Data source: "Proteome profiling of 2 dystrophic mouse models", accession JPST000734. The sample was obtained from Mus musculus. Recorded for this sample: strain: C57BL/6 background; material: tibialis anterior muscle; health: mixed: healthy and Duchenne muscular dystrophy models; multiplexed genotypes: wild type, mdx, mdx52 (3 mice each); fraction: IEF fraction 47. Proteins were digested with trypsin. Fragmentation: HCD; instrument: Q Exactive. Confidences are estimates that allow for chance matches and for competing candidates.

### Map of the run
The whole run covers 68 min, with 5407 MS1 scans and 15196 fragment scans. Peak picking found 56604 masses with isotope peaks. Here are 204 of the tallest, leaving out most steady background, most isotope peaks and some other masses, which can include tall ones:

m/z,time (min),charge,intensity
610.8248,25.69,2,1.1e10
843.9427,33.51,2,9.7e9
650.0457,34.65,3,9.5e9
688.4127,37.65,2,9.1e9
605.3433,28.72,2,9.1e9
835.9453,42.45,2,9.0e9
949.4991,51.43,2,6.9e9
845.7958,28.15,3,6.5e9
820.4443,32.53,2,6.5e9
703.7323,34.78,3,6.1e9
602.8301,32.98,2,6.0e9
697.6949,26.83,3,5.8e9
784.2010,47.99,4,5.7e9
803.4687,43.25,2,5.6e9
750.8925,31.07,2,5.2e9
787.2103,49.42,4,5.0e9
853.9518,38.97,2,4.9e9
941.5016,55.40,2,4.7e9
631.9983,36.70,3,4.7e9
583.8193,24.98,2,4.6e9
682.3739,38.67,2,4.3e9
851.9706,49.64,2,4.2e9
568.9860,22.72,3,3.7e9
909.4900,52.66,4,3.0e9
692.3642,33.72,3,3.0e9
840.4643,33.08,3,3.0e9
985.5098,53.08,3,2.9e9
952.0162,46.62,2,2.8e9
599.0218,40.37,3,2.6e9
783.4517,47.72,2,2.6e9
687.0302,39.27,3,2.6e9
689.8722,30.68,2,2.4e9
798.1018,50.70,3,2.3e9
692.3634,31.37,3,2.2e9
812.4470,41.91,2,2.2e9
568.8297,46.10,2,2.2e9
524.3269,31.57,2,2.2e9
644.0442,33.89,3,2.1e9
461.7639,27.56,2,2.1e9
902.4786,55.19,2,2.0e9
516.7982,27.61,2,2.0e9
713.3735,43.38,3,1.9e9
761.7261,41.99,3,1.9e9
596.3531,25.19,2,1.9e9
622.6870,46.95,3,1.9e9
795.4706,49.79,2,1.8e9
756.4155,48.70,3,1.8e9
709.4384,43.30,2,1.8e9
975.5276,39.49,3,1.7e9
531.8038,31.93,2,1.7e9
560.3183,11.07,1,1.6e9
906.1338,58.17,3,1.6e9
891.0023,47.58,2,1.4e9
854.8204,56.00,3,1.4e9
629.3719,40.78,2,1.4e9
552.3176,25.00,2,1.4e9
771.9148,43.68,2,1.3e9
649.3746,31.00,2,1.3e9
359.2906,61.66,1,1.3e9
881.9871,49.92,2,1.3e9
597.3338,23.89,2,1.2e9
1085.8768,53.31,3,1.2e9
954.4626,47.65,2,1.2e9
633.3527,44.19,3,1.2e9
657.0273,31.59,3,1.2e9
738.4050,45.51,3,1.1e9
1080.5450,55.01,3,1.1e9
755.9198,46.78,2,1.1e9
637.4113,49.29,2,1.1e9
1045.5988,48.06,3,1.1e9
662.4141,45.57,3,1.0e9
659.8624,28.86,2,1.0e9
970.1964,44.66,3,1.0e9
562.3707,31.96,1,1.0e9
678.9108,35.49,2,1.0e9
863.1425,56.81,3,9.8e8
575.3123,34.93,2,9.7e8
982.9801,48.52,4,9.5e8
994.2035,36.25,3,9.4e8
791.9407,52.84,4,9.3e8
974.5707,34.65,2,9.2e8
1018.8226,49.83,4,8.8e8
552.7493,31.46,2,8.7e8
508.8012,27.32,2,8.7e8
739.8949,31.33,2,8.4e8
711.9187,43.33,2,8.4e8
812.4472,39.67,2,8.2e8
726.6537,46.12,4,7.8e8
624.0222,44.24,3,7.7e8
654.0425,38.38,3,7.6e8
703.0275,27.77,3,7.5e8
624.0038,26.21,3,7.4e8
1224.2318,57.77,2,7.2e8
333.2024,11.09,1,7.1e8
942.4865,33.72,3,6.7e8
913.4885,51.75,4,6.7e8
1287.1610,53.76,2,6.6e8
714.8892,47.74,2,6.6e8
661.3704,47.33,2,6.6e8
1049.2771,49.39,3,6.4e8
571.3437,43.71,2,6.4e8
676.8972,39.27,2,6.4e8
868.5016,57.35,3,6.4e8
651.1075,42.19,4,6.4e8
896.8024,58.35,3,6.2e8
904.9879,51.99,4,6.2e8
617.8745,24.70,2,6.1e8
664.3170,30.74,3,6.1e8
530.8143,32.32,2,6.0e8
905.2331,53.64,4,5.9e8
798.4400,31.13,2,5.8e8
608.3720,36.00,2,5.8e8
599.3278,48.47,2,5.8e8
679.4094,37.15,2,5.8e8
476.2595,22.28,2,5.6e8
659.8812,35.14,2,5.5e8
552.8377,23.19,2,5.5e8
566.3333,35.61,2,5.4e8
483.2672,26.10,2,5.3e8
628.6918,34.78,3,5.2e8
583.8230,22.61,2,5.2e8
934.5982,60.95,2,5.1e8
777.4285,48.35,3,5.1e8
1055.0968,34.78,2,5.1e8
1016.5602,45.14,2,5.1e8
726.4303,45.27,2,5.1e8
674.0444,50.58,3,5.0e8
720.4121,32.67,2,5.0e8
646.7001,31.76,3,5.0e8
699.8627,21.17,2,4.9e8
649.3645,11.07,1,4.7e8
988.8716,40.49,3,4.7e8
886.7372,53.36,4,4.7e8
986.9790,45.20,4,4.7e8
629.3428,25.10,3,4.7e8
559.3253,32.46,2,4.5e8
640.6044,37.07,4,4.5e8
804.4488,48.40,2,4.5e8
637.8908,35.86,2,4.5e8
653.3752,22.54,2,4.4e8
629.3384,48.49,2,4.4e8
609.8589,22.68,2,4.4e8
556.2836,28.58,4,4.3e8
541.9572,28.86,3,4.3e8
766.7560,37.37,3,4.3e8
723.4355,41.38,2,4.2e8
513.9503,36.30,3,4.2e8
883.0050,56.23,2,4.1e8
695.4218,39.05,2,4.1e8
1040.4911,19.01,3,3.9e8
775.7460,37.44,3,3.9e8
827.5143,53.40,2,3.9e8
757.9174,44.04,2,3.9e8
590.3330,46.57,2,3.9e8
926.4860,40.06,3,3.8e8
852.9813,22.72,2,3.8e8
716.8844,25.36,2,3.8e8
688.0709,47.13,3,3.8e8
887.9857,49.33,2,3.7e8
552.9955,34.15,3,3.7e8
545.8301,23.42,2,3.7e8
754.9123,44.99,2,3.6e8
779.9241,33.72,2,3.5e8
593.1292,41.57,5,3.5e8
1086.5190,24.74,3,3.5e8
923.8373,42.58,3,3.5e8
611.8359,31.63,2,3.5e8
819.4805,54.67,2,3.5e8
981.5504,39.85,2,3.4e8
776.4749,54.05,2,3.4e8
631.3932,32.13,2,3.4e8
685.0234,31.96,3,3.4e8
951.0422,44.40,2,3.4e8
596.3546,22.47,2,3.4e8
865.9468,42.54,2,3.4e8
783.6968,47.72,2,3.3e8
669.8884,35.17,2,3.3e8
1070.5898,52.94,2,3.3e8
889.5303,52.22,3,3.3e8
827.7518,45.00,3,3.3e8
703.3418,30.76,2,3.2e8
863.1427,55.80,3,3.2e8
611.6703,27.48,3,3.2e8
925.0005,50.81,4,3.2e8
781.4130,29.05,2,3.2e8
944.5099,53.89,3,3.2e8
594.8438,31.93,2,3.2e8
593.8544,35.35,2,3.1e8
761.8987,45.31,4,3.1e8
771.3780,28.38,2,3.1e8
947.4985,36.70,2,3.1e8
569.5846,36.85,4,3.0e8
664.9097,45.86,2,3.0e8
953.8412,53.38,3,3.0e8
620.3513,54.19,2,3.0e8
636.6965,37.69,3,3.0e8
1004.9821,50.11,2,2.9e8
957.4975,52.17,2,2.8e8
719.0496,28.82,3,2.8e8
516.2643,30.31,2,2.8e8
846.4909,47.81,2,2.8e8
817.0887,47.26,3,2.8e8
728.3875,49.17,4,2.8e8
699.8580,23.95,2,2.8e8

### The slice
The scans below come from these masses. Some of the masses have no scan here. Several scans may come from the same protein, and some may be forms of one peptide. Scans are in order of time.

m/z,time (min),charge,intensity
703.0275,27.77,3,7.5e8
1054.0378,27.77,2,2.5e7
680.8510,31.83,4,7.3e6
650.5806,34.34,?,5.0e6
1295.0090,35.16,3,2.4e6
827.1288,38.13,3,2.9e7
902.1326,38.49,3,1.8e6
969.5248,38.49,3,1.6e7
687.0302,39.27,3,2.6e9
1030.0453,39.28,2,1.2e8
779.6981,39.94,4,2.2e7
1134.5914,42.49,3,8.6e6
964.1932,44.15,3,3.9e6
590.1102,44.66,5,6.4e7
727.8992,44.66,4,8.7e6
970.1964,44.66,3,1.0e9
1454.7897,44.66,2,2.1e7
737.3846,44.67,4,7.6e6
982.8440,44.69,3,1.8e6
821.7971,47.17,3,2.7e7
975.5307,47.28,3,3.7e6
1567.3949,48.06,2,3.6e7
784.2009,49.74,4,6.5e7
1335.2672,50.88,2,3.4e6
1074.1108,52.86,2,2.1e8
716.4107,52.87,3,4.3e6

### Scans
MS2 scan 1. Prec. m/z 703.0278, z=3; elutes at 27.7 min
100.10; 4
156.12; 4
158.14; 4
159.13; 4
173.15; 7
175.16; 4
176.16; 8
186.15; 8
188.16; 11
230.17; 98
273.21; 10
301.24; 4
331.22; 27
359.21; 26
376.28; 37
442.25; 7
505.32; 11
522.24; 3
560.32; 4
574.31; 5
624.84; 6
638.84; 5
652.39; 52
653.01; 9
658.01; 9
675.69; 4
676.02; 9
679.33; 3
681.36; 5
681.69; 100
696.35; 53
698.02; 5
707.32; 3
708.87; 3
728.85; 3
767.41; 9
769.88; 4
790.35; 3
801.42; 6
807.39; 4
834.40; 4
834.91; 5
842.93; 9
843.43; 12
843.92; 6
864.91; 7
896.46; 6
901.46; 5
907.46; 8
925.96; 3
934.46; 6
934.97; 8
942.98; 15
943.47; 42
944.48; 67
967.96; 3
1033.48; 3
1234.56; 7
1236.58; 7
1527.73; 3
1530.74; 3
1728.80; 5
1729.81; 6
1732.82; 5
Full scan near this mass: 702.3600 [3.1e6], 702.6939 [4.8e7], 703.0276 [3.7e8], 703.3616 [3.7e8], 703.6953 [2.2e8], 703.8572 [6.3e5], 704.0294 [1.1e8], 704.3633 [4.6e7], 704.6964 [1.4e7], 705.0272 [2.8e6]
Assignments:
230.17	intact tag
331.22	a1
359.21	b1
376.28	y1
442.25	b2-CH4SO
505.32	y2
652.39	y3
681.69	precursor-CH4SO+++
708.87	y7++
767.41	y4
801.42	y9++
896.46	y5
Likeliest peptide: (+229.16)-EM(+15.99)ANM(+31.99)K(+229.16)EDFEK(+229.16) [90%]
From: Myosin-4 (Myh4, Q5SX39)

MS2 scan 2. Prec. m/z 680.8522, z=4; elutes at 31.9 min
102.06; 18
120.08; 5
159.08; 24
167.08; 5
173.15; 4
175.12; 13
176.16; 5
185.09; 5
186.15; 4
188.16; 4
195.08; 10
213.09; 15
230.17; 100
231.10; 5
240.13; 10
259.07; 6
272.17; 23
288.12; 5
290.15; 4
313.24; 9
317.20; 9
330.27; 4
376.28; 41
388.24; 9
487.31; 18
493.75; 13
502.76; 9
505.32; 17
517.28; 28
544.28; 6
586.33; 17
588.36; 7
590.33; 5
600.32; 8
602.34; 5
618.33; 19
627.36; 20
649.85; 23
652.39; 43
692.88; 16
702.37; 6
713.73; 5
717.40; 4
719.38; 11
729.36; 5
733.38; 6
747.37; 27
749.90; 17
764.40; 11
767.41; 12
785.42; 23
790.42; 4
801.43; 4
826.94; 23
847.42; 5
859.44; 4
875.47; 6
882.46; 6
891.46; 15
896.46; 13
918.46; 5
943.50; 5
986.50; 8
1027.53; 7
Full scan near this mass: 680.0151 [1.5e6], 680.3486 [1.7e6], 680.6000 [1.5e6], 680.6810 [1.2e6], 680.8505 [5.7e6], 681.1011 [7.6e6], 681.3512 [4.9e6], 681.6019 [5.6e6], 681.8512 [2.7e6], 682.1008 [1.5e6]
Relative to scan 1, this peptide measures about 613.32 Da heavier. Shared peaks include scan 1's y1, y2, y3, y4 and y5.
Assignments:
102.06	imm. E
120.08	imm. F
159.08	b2
230.17	intact tag
288.12	b3
376.28	y1
487.31	y2-H2O
493.75	b7-H2O++
502.76	b7++
505.32	y2
588.36	internal TEK(+229.16)
602.34	internal K(+229.16)ED
627.36	y6++
652.39	y3
692.88	y7++
717.40	internal ETEK(+229.16)
733.38	internal MK(+229.16)ED
749.90	y8++
767.41	y4
785.42	y9++
875.47	b6
896.46	y5
986.50	b7-H2O
Likeliest peptide: SAETEK(+229.16)EM(+15.99)ANMK(+229.16)EDFEK(+229.16) [99%]
From: Myosin-4 (Myh4, Q5SX39)

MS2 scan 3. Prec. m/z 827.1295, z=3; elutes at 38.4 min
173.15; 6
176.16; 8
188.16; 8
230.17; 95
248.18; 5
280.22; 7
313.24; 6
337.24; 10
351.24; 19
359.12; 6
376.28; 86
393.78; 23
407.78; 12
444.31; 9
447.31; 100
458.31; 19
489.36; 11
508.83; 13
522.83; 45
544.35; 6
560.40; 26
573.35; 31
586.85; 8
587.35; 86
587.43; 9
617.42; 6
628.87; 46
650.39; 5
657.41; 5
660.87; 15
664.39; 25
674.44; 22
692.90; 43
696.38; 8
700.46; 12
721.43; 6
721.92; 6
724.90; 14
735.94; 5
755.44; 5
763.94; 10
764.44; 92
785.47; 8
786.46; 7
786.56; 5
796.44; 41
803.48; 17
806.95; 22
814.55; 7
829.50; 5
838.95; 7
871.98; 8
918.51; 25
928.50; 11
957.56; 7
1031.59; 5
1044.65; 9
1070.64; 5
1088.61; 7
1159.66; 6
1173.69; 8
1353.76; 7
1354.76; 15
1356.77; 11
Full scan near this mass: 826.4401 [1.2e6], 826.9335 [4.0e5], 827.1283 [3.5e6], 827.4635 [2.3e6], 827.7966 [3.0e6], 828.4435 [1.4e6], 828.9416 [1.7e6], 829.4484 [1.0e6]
Assignments:
230.17	intact tag
351.24	b2++
359.12	internal DEN
376.28	y1
407.78	b3++
447.31	y2
458.31	b4++
522.83	b5++
560.40	y3
587.35	b6++
587.43	b1
657.41	y4-NH3
660.87	b7++
674.44	y4
696.38	b8++
724.90	b9++
785.47	y5-H2O
786.46	y5-NH3
786.56	a3
803.48	y5
814.55	b3
838.95	b11++
918.51	y6
1031.59	y7
1044.65	b5
1088.61	y8
1159.66	y9
1173.69	b6
Likeliest peptide: (+229.16)-K(+229.16)NLTEEM(+15.99)AGLDENIAK(+229.16) [99%]
From: Myosin-4 (Myh4, Q5SX39) (or a close relative)

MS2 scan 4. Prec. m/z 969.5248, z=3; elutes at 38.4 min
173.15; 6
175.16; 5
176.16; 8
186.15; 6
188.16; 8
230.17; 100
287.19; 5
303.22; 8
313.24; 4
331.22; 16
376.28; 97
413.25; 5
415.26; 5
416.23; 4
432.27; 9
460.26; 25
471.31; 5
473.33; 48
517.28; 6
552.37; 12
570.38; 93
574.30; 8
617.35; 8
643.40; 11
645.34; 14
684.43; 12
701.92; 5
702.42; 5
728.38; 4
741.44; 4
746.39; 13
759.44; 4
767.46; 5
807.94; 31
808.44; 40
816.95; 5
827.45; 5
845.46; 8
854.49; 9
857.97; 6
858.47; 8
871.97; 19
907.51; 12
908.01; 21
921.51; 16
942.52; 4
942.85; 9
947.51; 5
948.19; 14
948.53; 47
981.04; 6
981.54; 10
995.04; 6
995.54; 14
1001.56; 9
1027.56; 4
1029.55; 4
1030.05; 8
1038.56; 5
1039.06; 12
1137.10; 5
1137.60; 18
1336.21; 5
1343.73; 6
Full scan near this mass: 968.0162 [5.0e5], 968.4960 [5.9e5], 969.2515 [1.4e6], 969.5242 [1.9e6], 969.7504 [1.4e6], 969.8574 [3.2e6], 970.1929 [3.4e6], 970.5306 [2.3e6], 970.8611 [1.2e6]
Assignments:
230.17	intact tag
303.22	a1
331.22	b1
376.28	y1
416.23	y5++
432.27	a2
460.26	b2
473.33	y2
517.28	b3
552.37	y3-H2O
570.38	y3
574.30	b4
617.35	a5
645.34	b5
684.43	y4
701.92	b10++
702.42	b10++ M+1
728.38	b6-H2O
746.39	b6
767.46	y5-CH4SO
807.94	b12++
808.44	b12++ M+1
827.45	b7-H2O
845.46	b7
854.49	y6-CH4SO
871.97	b13++
921.51	b14++
948.19	precursor-CH4SO+++
948.53	precursor-CH4SO+++ M+1
981.04	y13++
981.54	y13++ M+1
995.04	b15++
995.54	b15++ M+1
1001.56	y7-CH4SO
1027.56	b9-H2O
1029.55	b16-H2O++
1030.05	b16-NH3++
1038.56	b16++
1039.06	b16++ M+1
Likeliest peptide: (+229.16)-TEGGATVTVK(+229.16)DD(-18.01)QVFSM(+15.99)NPPK(+229.16) [70%]; alternatively (+229.16)-TEGGATVTVK(+229.16)D(-18.01)DQVFSM(+15.99)NPPK(+229.16) [20%]
From: Myosin-4 (Myh4, Q5SX39)

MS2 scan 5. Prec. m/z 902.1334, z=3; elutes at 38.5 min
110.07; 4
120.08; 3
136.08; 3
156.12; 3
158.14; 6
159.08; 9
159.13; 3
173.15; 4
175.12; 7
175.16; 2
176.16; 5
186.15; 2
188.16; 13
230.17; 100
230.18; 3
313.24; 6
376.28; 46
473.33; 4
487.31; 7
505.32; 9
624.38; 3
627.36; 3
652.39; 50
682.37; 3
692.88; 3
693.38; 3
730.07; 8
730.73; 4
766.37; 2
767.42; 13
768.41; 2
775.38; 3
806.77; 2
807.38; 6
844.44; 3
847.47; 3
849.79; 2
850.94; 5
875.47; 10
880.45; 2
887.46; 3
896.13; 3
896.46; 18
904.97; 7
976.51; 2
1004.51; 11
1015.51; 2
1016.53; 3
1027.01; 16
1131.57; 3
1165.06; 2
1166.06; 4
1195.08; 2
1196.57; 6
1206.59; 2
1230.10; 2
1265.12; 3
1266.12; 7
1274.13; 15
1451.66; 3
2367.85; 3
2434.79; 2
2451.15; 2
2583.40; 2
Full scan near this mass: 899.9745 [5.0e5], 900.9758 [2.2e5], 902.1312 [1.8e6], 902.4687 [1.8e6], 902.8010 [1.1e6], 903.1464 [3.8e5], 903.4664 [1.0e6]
Compared with scan 2, this peptide measures about 16.00 Da lighter. Shared peaks include that scan's b6, y1, y2, y3, y4, y5, y6++ and y7++.
Assignments:
120.08	imm. F
159.08	b2
230.17	intact tag
376.28	y1
487.31	y2-H2O
505.32	y2
627.36	y6++
652.39	y3
692.88	y7++
693.38	y7++ M+1
767.42	y4
847.47	a6
850.94	y10++
875.47	b6
896.13	precursor-H2O+++
896.46	y5
904.97	b12++
976.51	a7
1004.51	b7
1027.01	b14++
1165.06	b16++
1206.59	b9
1451.66	b11
Likeliest peptide: SAETEK(+229.16)EMANMK(+229.16)EDFEK(+229.16) [99%]
From: Myosin-4 (Myh4, Q5SX39)

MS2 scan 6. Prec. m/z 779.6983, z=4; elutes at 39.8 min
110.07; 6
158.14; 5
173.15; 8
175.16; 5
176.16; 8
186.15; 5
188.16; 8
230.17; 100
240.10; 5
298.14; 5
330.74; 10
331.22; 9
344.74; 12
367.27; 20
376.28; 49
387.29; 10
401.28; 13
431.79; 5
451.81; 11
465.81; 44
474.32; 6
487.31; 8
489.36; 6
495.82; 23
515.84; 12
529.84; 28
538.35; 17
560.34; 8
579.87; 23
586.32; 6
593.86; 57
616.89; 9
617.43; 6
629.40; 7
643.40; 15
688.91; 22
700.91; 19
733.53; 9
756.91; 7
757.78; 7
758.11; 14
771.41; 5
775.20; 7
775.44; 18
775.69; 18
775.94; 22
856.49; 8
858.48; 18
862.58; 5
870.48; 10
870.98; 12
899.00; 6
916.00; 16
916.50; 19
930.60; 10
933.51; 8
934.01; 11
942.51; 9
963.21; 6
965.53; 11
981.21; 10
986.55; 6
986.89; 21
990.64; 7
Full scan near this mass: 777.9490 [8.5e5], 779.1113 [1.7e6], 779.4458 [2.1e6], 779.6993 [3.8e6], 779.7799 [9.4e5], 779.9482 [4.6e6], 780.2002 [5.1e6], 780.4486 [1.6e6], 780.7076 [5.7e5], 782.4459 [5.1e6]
Assignments:
230.17	intact tag
331.22	b1
344.74	b2++
367.27	y2++
376.28	y1
401.28	b3++
431.79	y3++
465.81	b4++
487.31	y4-NH3++
495.82	y4++
529.84	b5++
560.34	y5++
593.86	b6++
616.89	y6++
643.40	b7++
688.91	y8++
700.91	b8++
733.53	y2
775.20	precursor-H2O++++
775.44	precursor-NH3++++
775.69	precursor-NH3++++ M+1
775.94	precursor-NH3++++ M+2
858.48	y11++
862.58	y3
870.48	b11++
870.98	b11++ M+1
899.00	b12++
916.00	y12++
916.50	y12++ M+1
930.60	b4
933.51	b13-H2O++
934.01	b13-NH3++
942.51	b13++
965.53	y13++
990.64	y4
Likeliest peptide: (+229.16)-TK(+229.16)LEQQVDD(-18.01)LEGSLEQEK(+229.16)K(+229.16) [75%]; alternatively (+229.16)-TK(+229.16)LEQQVDDLE(-18.01)GSLEQEK(+229.16)K(+229.16) [15%]
From: Myosin-4 (Myh4, Q5SX39) (or a close relative)

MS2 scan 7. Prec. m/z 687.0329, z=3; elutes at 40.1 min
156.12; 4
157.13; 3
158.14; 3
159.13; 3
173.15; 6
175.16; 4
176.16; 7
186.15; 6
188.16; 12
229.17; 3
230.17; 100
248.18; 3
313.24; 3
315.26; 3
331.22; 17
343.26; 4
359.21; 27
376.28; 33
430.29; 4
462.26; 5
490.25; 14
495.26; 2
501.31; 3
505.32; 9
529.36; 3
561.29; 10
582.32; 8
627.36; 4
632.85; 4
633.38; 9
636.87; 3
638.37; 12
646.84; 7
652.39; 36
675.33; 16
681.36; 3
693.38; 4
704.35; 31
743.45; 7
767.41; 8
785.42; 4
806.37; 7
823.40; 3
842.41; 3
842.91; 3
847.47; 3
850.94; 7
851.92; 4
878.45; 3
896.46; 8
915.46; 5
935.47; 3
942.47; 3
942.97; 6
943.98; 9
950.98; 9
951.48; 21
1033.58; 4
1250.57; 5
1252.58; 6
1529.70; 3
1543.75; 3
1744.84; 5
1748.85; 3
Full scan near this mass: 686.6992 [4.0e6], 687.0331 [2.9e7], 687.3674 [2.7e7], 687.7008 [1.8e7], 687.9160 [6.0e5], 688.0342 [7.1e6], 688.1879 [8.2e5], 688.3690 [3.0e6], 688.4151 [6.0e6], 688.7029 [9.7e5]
Against scan 5, the neutral mass is about 645.30 Da lighter. The peaks in common include that scan's y1, y2, y3, y4, y5, y6++ and y10++. Shifted by that mass, divided by the ion's charge: that scan's b7 to 359.21 (b1 here), b9 to 561.29 (b3 here), b11 to 806.37 (b5 here), b12++ to 582.32 (b6++ here), b14++ to 704.35 (b8++ here).
Assignments:
230.17	intact tag
331.22	a1
359.21	b1
376.28	y1
462.26	a2
490.25	b2
505.32	y2
561.29	b3
582.32	b6++
627.36	y6++
646.84	b7++
652.39	y3
675.33	b4
681.36	precursor-NH3+++
704.35	b8++
767.41	y4
785.42	y9++
806.37	b5
842.41	b10++
842.91	b10++ M+1
850.94	y10++
878.45	y5-H2O
896.46	y5
Likeliest peptide: (+229.16)-EMANMK(+229.16)EDFEK(+229.16) [99%]
From: Myosin-4 (Myh4, Q5SX39)

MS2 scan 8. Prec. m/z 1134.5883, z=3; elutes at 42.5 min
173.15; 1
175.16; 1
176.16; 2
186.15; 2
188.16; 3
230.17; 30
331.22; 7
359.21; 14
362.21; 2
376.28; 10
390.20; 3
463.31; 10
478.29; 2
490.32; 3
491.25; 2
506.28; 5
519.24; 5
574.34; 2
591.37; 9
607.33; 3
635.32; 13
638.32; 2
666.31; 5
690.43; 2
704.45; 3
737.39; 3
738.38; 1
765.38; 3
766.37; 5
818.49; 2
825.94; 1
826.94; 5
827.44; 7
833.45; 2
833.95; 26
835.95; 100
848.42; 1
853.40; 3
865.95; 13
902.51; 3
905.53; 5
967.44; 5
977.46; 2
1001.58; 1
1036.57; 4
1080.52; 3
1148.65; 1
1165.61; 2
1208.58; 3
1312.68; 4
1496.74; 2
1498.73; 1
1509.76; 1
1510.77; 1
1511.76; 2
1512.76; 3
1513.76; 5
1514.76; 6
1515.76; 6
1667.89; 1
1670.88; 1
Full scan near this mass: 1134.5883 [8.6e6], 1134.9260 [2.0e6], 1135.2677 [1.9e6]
Assignments:
230.17	intact tag
331.22	a1
359.21	b1
376.28	y1
478.29	a2
506.28	b2
607.33	a3
635.32	b3
766.37	b4
826.94	b10++
827.44	b10++ M+1
853.40	b5
865.95	y13-NH3++
967.44	b6
1080.52	b7
1208.58	b8
1512.76	b22++
Likeliest peptide: (+229.16)-EFEMSNLQSK(+229.16)IEDEQALGM(+15.99)QLQK(+229.16) with an M+2 precursor [25%]; alternatively (+229.16)-EFEMSNLQSK(+229.16)IEDEQALGM(+15.99)QLQ(+0.98)K(+229.16) with an M+1 precursor [20%]; alternatively (+229.16)-EFEMSNLQSK(+229.16)IEDEQ(+0.98)ALGM(+15.99)QLQK(+229.16) with an M+1 precursor [20%]; alternatively (+229.16)-EFEMSNLQSK(+229.16)IEDEQALGM(+15.99)Q(+0.98)LQK(+229.16) with an M+1 precursor [20%]
From: Myosin-4 (Myh4, Q5SX39) (or a close relative)

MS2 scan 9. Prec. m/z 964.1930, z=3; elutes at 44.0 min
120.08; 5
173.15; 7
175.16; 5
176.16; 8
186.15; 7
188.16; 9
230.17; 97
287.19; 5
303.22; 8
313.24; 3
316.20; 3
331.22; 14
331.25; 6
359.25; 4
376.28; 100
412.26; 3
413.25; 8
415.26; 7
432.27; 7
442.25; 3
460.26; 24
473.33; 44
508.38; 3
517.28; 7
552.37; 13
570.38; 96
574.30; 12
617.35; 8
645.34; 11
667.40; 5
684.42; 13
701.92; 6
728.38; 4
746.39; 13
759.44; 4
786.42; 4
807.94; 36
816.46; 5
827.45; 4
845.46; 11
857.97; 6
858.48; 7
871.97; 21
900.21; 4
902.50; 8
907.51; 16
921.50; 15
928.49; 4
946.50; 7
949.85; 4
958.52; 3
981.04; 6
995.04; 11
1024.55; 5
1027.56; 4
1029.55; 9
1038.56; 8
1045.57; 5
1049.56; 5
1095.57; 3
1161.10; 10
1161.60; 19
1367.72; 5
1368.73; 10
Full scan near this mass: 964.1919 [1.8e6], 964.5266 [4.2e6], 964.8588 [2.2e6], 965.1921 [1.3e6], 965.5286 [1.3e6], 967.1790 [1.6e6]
Assignments:
120.08	imm. F
230.17	intact tag
303.22	a1
331.22	b1
359.25	y1-NH3
376.28	y1
432.27	a2
442.25	b2-H2O
460.26	b2
473.33	y2
517.28	b3
552.37	y3-H2O
570.38	y3
574.30	b4
617.35	a5
645.34	b5
667.40	y4-NH3
684.42	y4
701.92	b10++
728.38	b6-H2O
746.39	b6
759.44	b11++
807.94	b12++
827.45	b7-H2O
845.46	b7
871.97	b13++
902.50	y6
921.50	b14++
928.49	b8-H2O
946.50	b8
958.52	precursor-NH3+++
995.04	b15++
1027.56	b9-H2O
1029.55	b16-H2O++
1038.56	b16++
1045.57	b9
1049.56	y7
1095.57	b17-NH3++
1161.10	b18++
1161.60	b18++ M+1
Likeliest peptide: (+229.16)-TEGGATVTVK(+229.16)DD(-18.01)QVFSMNPPK(+229.16) [70%]; alternatively (+229.16)-TEGGATVTVK(+229.16)D(-18.01)DQVFSMNPPK(+229.16) [15%]
From: Myosin-4 (Myh4, Q5SX39)

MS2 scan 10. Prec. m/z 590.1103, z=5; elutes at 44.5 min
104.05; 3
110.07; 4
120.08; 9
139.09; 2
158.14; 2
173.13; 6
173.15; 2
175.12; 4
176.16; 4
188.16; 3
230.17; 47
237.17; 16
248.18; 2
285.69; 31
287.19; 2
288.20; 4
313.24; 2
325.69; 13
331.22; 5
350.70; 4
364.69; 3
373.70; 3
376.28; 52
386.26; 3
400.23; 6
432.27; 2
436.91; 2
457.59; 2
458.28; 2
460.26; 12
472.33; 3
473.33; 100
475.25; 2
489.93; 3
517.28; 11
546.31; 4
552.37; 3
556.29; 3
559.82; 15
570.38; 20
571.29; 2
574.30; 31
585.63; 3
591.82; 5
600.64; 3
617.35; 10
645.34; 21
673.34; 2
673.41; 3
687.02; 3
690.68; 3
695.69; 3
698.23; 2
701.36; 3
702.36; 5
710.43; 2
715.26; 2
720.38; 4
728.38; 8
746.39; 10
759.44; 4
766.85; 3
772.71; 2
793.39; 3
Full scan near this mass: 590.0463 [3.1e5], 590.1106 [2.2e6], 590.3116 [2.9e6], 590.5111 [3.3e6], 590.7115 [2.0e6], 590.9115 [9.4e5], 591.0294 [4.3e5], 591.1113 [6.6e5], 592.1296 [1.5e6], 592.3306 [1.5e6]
Assignments:
104.05	imm. M
120.08	imm. F
230.17	intact tag
237.17	y2++
285.69	y3++
331.22	b1
376.28	y1
432.27	a2
460.26	b2
473.33	y2
517.28	b3
546.31	a4
552.37	y3-H2O
556.29	b4-H2O
570.38	y3
574.30	b4
617.35	a5
645.34	b5
673.41	internal TVK(+229.16)D
701.36	y14+++
728.38	b6-H2O
746.39	b6
759.44	b11++
Likeliest peptide: (+229.16)-TEGGATVTVK(+229.16)DDQVFSMNPPK(+229.16) with a calcium ion in place of two protons (+37.947 Da) (unlocalised) [90%]
From: Myosin-4 (Myh4, Q5SX39)

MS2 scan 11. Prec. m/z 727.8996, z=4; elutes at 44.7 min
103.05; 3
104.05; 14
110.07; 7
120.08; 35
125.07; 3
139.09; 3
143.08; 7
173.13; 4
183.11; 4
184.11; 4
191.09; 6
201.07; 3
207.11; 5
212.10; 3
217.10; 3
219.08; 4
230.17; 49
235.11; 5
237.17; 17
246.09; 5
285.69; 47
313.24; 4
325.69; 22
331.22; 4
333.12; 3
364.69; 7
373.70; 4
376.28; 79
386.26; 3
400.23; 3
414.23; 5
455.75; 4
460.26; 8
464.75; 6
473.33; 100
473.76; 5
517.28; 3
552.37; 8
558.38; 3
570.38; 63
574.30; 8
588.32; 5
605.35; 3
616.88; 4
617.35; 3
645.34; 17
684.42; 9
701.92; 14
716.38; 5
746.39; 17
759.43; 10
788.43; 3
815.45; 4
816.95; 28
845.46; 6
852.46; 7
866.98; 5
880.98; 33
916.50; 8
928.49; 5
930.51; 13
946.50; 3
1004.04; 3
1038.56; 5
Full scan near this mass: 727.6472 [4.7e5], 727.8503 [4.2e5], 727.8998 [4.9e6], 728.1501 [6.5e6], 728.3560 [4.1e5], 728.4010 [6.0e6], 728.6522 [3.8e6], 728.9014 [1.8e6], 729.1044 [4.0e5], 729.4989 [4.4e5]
Relative to scan 10, the neutral mass is about 37.95 Da lighter. The peaks in common include that scan's b5, b6, b11++, y1, y2, y2++, y3 and y3++.
Assignments:
104.05	imm. M
120.08	imm. F
184.11	internal NP-CO
191.09	internal SM-CO
201.07	internal SM-H2O
207.11	internal FS-CO
212.10	internal NP
217.10	internal FS-H2O
219.08	internal SM
230.17	intact tag
235.11	internal FS
237.17	y2++
246.09	internal MN
285.69	y3++
331.22	b1
333.12	internal SMN
376.28	y1
460.26	b2
473.33	y2
517.28	b3
552.37	y3-H2O
558.38	internal TVK(+229.16)
570.38	y3
574.30	b4
588.32	internal K(+229.16)DD
617.35	a5
645.34	b5
684.42	y4
701.92	b10++
716.38	internal K(+229.16)DDQ
746.39	b6
759.43	b11++
816.95	b12++
845.46	b7
880.98	b13++
928.49	b8-H2O
930.51	b14++
946.50	b8
1004.04	b15++
1038.56	b16-H2O++
Likeliest peptide: (+229.16)-TEGGATVTVK(+229.16)DDQVFSMNPPK(+229.16) [99%]
From: Myosin-4 (Myh4, Q5SX39)

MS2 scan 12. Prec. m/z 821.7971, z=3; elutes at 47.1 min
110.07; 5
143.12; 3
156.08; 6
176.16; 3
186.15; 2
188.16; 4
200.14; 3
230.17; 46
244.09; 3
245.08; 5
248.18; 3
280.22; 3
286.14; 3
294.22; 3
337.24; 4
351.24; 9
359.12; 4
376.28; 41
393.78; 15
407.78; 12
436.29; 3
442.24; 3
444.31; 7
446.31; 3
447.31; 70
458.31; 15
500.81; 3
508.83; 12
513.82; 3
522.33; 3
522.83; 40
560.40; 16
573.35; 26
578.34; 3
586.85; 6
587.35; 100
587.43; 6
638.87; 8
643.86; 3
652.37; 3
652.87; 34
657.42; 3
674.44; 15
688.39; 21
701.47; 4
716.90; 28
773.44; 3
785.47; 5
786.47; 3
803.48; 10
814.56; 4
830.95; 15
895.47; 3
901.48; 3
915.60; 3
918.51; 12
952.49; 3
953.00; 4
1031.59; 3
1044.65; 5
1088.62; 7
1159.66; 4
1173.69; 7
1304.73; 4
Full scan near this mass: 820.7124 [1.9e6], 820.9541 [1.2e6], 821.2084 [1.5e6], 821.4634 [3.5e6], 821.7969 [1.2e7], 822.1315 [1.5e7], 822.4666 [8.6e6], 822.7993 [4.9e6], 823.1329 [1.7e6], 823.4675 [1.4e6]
Against scan 3, this peptide measures about 16.00 Da lighter. Recurring here: that scan's y2, y3, y4, y5, y6, y7, y8 and y9. Shifted by that mass, divided by the ion's charge: scan 3's b7++ to 652.87, b8++ to 688.39, b9++ to 716.90, b11++ to 830.95.
Assignments:
230.17	intact tag
244.09	internal EN
245.08	internal DE
286.14	internal GLD
294.22	b1++
351.24	b2++
359.12	internal DEN
376.28	y1
407.78	b3++
447.31	y2
458.31	b4++
513.82	b5-H2O++
522.83	b5++
560.40	y3
578.34	b6-H2O++
587.35	b6++
587.43	b1
643.86	b7-H2O++
652.87	b7++
657.42	y4-NH3
674.44	y4
688.39	b8++
701.47	b2
716.90	b9++
773.44	b10++
785.47	y5-H2O
803.48	y5
814.56	b3
830.95	b11++
895.47	b12++
901.48	y6-NH3
915.60	b4
918.51	y6
952.49	b13++
953.00	b13++ M+1
1031.59	y7
1044.65	b5
1088.62	y8
1159.66	y9
1173.69	b6
1304.73	b7
Likeliest peptide: (+229.16)-K(+229.16)NLTEEMAGLDENIAK(+229.16) [99%]
From: Myosin-4 (Myh4, Q5SX39) (or a close relative)

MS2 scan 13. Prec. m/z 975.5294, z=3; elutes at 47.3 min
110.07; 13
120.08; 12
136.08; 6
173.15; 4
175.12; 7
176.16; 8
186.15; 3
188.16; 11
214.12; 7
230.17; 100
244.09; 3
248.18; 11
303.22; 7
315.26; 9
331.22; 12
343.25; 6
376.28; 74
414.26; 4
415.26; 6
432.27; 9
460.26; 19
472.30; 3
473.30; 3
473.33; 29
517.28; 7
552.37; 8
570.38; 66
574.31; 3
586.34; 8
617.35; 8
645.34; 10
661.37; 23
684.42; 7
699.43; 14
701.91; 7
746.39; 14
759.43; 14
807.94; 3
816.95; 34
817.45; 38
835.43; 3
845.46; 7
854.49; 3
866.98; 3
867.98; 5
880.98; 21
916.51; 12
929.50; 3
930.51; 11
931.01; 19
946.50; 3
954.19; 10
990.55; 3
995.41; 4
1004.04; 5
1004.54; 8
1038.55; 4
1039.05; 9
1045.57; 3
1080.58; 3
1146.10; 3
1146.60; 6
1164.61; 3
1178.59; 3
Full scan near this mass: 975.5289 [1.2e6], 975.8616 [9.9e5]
Compared with scan 11, the neutral mass is about 16.00 Da heavier. Recurring here: scan 11's b12++, b13++, b14++, b15++, y1, y2, y3 and y4.
Assignments:
120.08	imm. F
230.17	intact tag
244.09	internal DQ
303.22	a1
331.22	b1
376.28	y1
432.27	a2
460.26	b2
473.33	y2
517.28	b3
552.37	y3-H2O
570.38	y3
574.31	b4
617.35	a5
645.34	b5
684.42	y4
701.91	b10++
746.39	b6
759.43	b11++
807.94	b12-H2O++
816.95	b12++
817.45	b12++ M+1
845.46	b7
854.49	y6-CH4SO
880.98	b13++
930.51	b14++
931.01	b14++ M+1
946.50	b8
954.19	precursor-CH4SO+++
1004.04	b15++
1004.54	b15++ M+1
1038.55	b16-H2O++
1039.05	b16-NH3++
1045.57	b9
Likeliest peptide: (+229.16)-TEGGATVTVK(+229.16)DDQVFSM(+15.99)NPPK(+229.16) [99%]
From: Myosin-4 (Myh4, Q5SX39)

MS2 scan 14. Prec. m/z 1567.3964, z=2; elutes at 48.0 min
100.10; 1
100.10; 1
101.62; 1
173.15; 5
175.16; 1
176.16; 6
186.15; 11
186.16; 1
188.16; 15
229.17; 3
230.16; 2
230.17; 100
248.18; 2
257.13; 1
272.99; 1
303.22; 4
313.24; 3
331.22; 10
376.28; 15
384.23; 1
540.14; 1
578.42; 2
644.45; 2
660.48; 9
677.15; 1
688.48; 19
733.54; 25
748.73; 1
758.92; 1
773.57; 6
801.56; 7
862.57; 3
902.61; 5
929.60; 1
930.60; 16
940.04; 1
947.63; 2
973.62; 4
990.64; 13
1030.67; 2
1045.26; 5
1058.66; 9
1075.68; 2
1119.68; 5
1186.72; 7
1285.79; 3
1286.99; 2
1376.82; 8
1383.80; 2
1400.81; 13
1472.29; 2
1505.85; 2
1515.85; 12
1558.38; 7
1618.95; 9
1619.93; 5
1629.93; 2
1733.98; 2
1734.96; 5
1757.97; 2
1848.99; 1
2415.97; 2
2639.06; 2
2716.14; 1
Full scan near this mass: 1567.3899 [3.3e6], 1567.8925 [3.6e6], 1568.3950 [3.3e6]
Assignments:
230.17	intact tag
257.13	internal QQ
303.22	a1
331.22	b1
376.28	y1
660.48	a2
688.48	b2
733.54	y2
773.57	a3
801.56	b3
862.57	y3
902.61	a4
930.60	b4
990.64	y4
1030.67	a5
1058.66	b5
1119.68	y5
1186.72	b6
1285.79	b7
1376.82	y8
1383.80	b8-NH3
1400.81	b8
1505.85	y9
1515.85	b9
1558.38	precursor-H2O++
1618.95	y10
1733.98	y11
1757.97	b11
1848.99	y12
Likeliest peptide: (+229.16)-TK(+229.16)LEQQVDDLEGSLEQEK(+229.16)K(+229.16) [99%]
From: Myosin-4 (Myh4, Q5SX39) (or a close relative)

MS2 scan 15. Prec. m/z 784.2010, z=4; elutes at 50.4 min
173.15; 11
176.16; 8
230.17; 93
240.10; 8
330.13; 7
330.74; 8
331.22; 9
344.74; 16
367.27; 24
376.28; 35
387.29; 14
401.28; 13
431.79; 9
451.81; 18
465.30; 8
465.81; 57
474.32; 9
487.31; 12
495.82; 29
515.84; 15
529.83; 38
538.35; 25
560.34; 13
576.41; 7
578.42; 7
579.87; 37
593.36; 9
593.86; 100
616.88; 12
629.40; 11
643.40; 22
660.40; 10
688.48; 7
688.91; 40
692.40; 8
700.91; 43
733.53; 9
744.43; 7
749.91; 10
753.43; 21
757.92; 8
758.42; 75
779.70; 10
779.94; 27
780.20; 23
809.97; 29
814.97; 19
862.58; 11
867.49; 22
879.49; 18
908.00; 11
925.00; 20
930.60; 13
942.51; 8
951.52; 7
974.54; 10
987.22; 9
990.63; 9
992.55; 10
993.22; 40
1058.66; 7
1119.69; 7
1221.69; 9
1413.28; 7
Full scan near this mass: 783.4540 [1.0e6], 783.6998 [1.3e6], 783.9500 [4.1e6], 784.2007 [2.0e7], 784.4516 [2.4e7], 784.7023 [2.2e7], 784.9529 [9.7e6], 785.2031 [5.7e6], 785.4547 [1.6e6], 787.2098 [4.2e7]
Same neutral mass as scan 14, in a different charge state, but 2 min later. Shared peaks include that scan's b2, b4, b5, y1, y2, y3, y4 and y5.
Assignments:
230.17	intact tag
330.13	internal VDD
331.22	b1
344.74	b2++
367.27	y2++
376.28	y1
401.28	b3++
431.79	y3++
465.81	b4++
487.31	y4-NH3++
495.82	y4++
529.83	b5++
560.34	y5++
593.86	b6++
616.88	y6++
643.40	b7++
660.40	y7++
688.48	b2
688.91	y8++
692.40	b8-NH3++
700.91	b8++
733.53	y2
744.43	y9-H2O++
749.91	b9-NH3++
753.43	y9++
758.42	b9++
779.70	precursor-H2O++++
779.94	precursor-NH3++++
780.20	precursor-NH3++++ M+1
809.97	y10++
814.97	b10++
862.58	y3
867.49	y11++
879.49	b11++
908.00	b12++
925.00	y12++
930.60	b4
942.51	b13-H2O++
951.52	b13++
974.54	y13++
990.63	y4
1058.66	b5
1119.69	y5
Likeliest peptide: (+229.16)-TK(+229.16)LEQQVDDLEGSLEQEK(+229.16)K(+229.16) [99%]
From: Myosin-4 (Myh4, Q5SX39) (or a close relative)

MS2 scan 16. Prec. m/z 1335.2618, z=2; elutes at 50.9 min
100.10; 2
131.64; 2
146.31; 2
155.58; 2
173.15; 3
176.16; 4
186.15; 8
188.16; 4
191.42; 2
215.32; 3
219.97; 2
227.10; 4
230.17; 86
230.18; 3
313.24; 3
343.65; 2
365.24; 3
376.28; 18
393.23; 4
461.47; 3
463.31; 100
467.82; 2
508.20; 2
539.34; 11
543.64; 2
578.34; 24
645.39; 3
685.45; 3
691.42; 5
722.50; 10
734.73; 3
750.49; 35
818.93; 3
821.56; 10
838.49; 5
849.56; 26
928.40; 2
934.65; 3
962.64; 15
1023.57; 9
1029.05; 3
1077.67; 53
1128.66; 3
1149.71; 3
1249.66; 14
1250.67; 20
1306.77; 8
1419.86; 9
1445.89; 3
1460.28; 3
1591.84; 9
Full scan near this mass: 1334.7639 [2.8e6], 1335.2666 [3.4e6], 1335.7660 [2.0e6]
Assignments:
227.10	internal PE
230.17	intact tag
365.24	a1
376.28	y1
393.23	b1
463.31	y2
578.34	y3
685.45	internal K(+229.16)VLN(+0.98)
691.42	y4
722.50	a2
750.49	b2
821.56	a3
838.49	y5
849.56	b3
934.65	a4
962.64	b4
1023.57	y7
1077.67	b5
1249.66	y9
1250.67	y9 M+1
1306.77	b8
1419.86	b9
1591.84	y13
Likeliest peptide: (+229.16)-YK(+229.16)VLN(+0.98)ASAIPEGQFIDSK(+229.16) with an M+1 precursor [90%]
From: Myosin-4 (Myh4, Q5SX39) (or a close relative)

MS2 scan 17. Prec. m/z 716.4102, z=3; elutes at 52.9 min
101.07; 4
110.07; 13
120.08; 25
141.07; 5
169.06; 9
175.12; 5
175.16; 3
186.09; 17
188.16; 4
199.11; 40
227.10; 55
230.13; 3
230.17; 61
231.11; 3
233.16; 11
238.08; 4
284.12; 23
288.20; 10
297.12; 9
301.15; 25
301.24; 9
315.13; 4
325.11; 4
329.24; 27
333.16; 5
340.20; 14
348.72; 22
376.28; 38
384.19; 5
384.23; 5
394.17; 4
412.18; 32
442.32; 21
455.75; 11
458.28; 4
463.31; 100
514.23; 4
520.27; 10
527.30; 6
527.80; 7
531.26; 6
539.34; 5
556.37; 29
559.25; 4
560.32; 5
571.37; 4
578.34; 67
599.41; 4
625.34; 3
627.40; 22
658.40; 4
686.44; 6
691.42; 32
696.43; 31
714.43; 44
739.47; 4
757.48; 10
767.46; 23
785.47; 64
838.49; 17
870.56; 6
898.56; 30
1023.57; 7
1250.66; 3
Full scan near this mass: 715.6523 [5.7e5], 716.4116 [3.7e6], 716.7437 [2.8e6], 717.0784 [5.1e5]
Assignments:
101.07	imm. Q
120.08	imm. F
186.09	internal NA
199.11	internal PE-CO
227.10	internal PE
230.17	intact tag
284.12	internal PEG
297.12	internal EGQ-H2O
301.24	a1
315.13	internal EGQ
329.24	b1
333.16	internal GQF
376.28	y1
412.18	internal PEGQ
442.32	b2
463.31	y2
539.34	b3-NH3
556.37	b3
559.25	internal PEGQF
560.32	y3-H2O
578.34	y3
599.41	a4
625.34	y9++
627.40	b4
686.44	a5
691.42	y4
696.43	b5-H2O
714.43	b5
757.48	a6
767.46	b6-H2O
785.47	b6
838.49	y5
870.56	a7
898.56	b7
1023.57	y7
Likeliest peptide: (+229.16)-VLNASAIPEGQFIDSK(+229.16) [99%]
From: Myosin-4 (Myh4, Q5SX39) (or a close relative)

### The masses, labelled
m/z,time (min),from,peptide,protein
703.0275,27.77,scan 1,(+229.16)-EM(+15.99)ANM(+31.99)K(+229.16)EDFEK(+229.16),Myh4
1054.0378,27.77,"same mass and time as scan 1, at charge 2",(+229.16)-EM(+15.99)ANM(+31.99)K(+229.16)EDFEK(+229.16),Myh4
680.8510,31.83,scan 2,SAETEK(+229.16)EM(+15.99)ANMK(+229.16)EDFEK(+229.16),Myh4
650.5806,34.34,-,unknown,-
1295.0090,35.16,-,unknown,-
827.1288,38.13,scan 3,(+229.16)-K(+229.16)NLTEEM(+15.99)AGLDENIAK(+229.16),Myh4 (or a close relative)
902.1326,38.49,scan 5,SAETEK(+229.16)EMANMK(+229.16)EDFEK(+229.16),Myh4
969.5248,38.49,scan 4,(+229.16)-TEGGATVTVK(+229.16)DD(-18.01)QVFSM(+15.99)NPPK(+229.16) (site uncertain),Myh4
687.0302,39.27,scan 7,(+229.16)-EMANMK(+229.16)EDFEK(+229.16),Myh4
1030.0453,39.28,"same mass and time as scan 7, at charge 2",(+229.16)-EMANMK(+229.16)EDFEK(+229.16),Myh4
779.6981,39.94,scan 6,(+229.16)-TK(+229.16)LEQQVDD(-18.01)LEGSLEQEK(+229.16)K(+229.16) (site uncertain),Myh4 (or a close relative)
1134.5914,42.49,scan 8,(+229.16)-EFEMSNLQSK(+229.16)IEDEQALGM(+15.99)QLQK(+229.16) with an M+2 precursor (uncertain),Myh4 (or a close relative)
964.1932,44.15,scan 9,(+229.16)-TEGGATVTVK(+229.16)DD(-18.01)QVFSMNPPK(+229.16) (site uncertain),Myh4
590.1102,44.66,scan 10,"(+229.16)-TEGGATVTVK(+229.16)DDQVFSMNPPK(+229.16) plus a calcium ion in place of two protons (+37.947 Da), site not determined",Myh4
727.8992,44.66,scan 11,(+229.16)-TEGGATVTVK(+229.16)DDQVFSMNPPK(+229.16),Myh4
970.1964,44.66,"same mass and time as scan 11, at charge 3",(+229.16)-TEGGATVTVK(+229.16)DDQVFSMNPPK(+229.16),Myh4
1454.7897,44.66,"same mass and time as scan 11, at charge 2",(+229.16)-TEGGATVTVK(+229.16)DDQVFSMNPPK(+229.16),Myh4
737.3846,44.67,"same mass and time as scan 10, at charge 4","(+229.16)-TEGGATVTVK(+229.16)DDQVFSMNPPK(+229.16), carrying a calcium ion in place of two protons (+37.947 Da) at an undetermined site",Myh4
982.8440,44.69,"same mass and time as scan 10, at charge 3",(+229.16)-TEGGATVTVK(+229.16)DDQVFSMNPPK(+229.16) + a calcium ion in place of two protons (+37.947 Da) (site open),Myh4
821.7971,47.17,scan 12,(+229.16)-K(+229.16)NLTEEMAGLDENIAK(+229.16),Myh4 (or a close relative)
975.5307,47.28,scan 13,(+229.16)-TEGGATVTVK(+229.16)DDQVFSM(+15.99)NPPK(+229.16),Myh4
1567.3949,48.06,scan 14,(+229.16)-TK(+229.16)LEQQVDDLEGSLEQEK(+229.16)K(+229.16),Myh4 (or a close relative)
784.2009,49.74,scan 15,(+229.16)-TK(+229.16)LEQQVDDLEGSLEQEK(+229.16)K(+229.16),Myh4 (or a close relative)
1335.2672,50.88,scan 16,(+229.16)-YK(+229.16)VLN(+0.98)ASAIPEGQFIDSK(+229.16) with an M+1 precursor,Myh4 (or a close relative)
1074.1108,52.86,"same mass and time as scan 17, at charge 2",(+229.16)-VLNASAIPEGQFIDSK(+229.16),Myh4 (or a close relative)
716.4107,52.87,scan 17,(+229.16)-VLNASAIPEGQFIDSK(+229.16),Myh4 (or a close relative)

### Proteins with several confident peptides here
- Scans 1, 2, 3, 4, 5, 6, 7, 8, 9, 10, 11, 12, 13, 14, 15, 16 and 17: 8 peptides of Myosin-4 (Myh4, Q5SX39). These scans cover residues 64-84, 726-743, 846-862, 980-995, 1029-1047 and 1088-1110 of its 1939 residues. 5 of the peptides could also come from a close relative.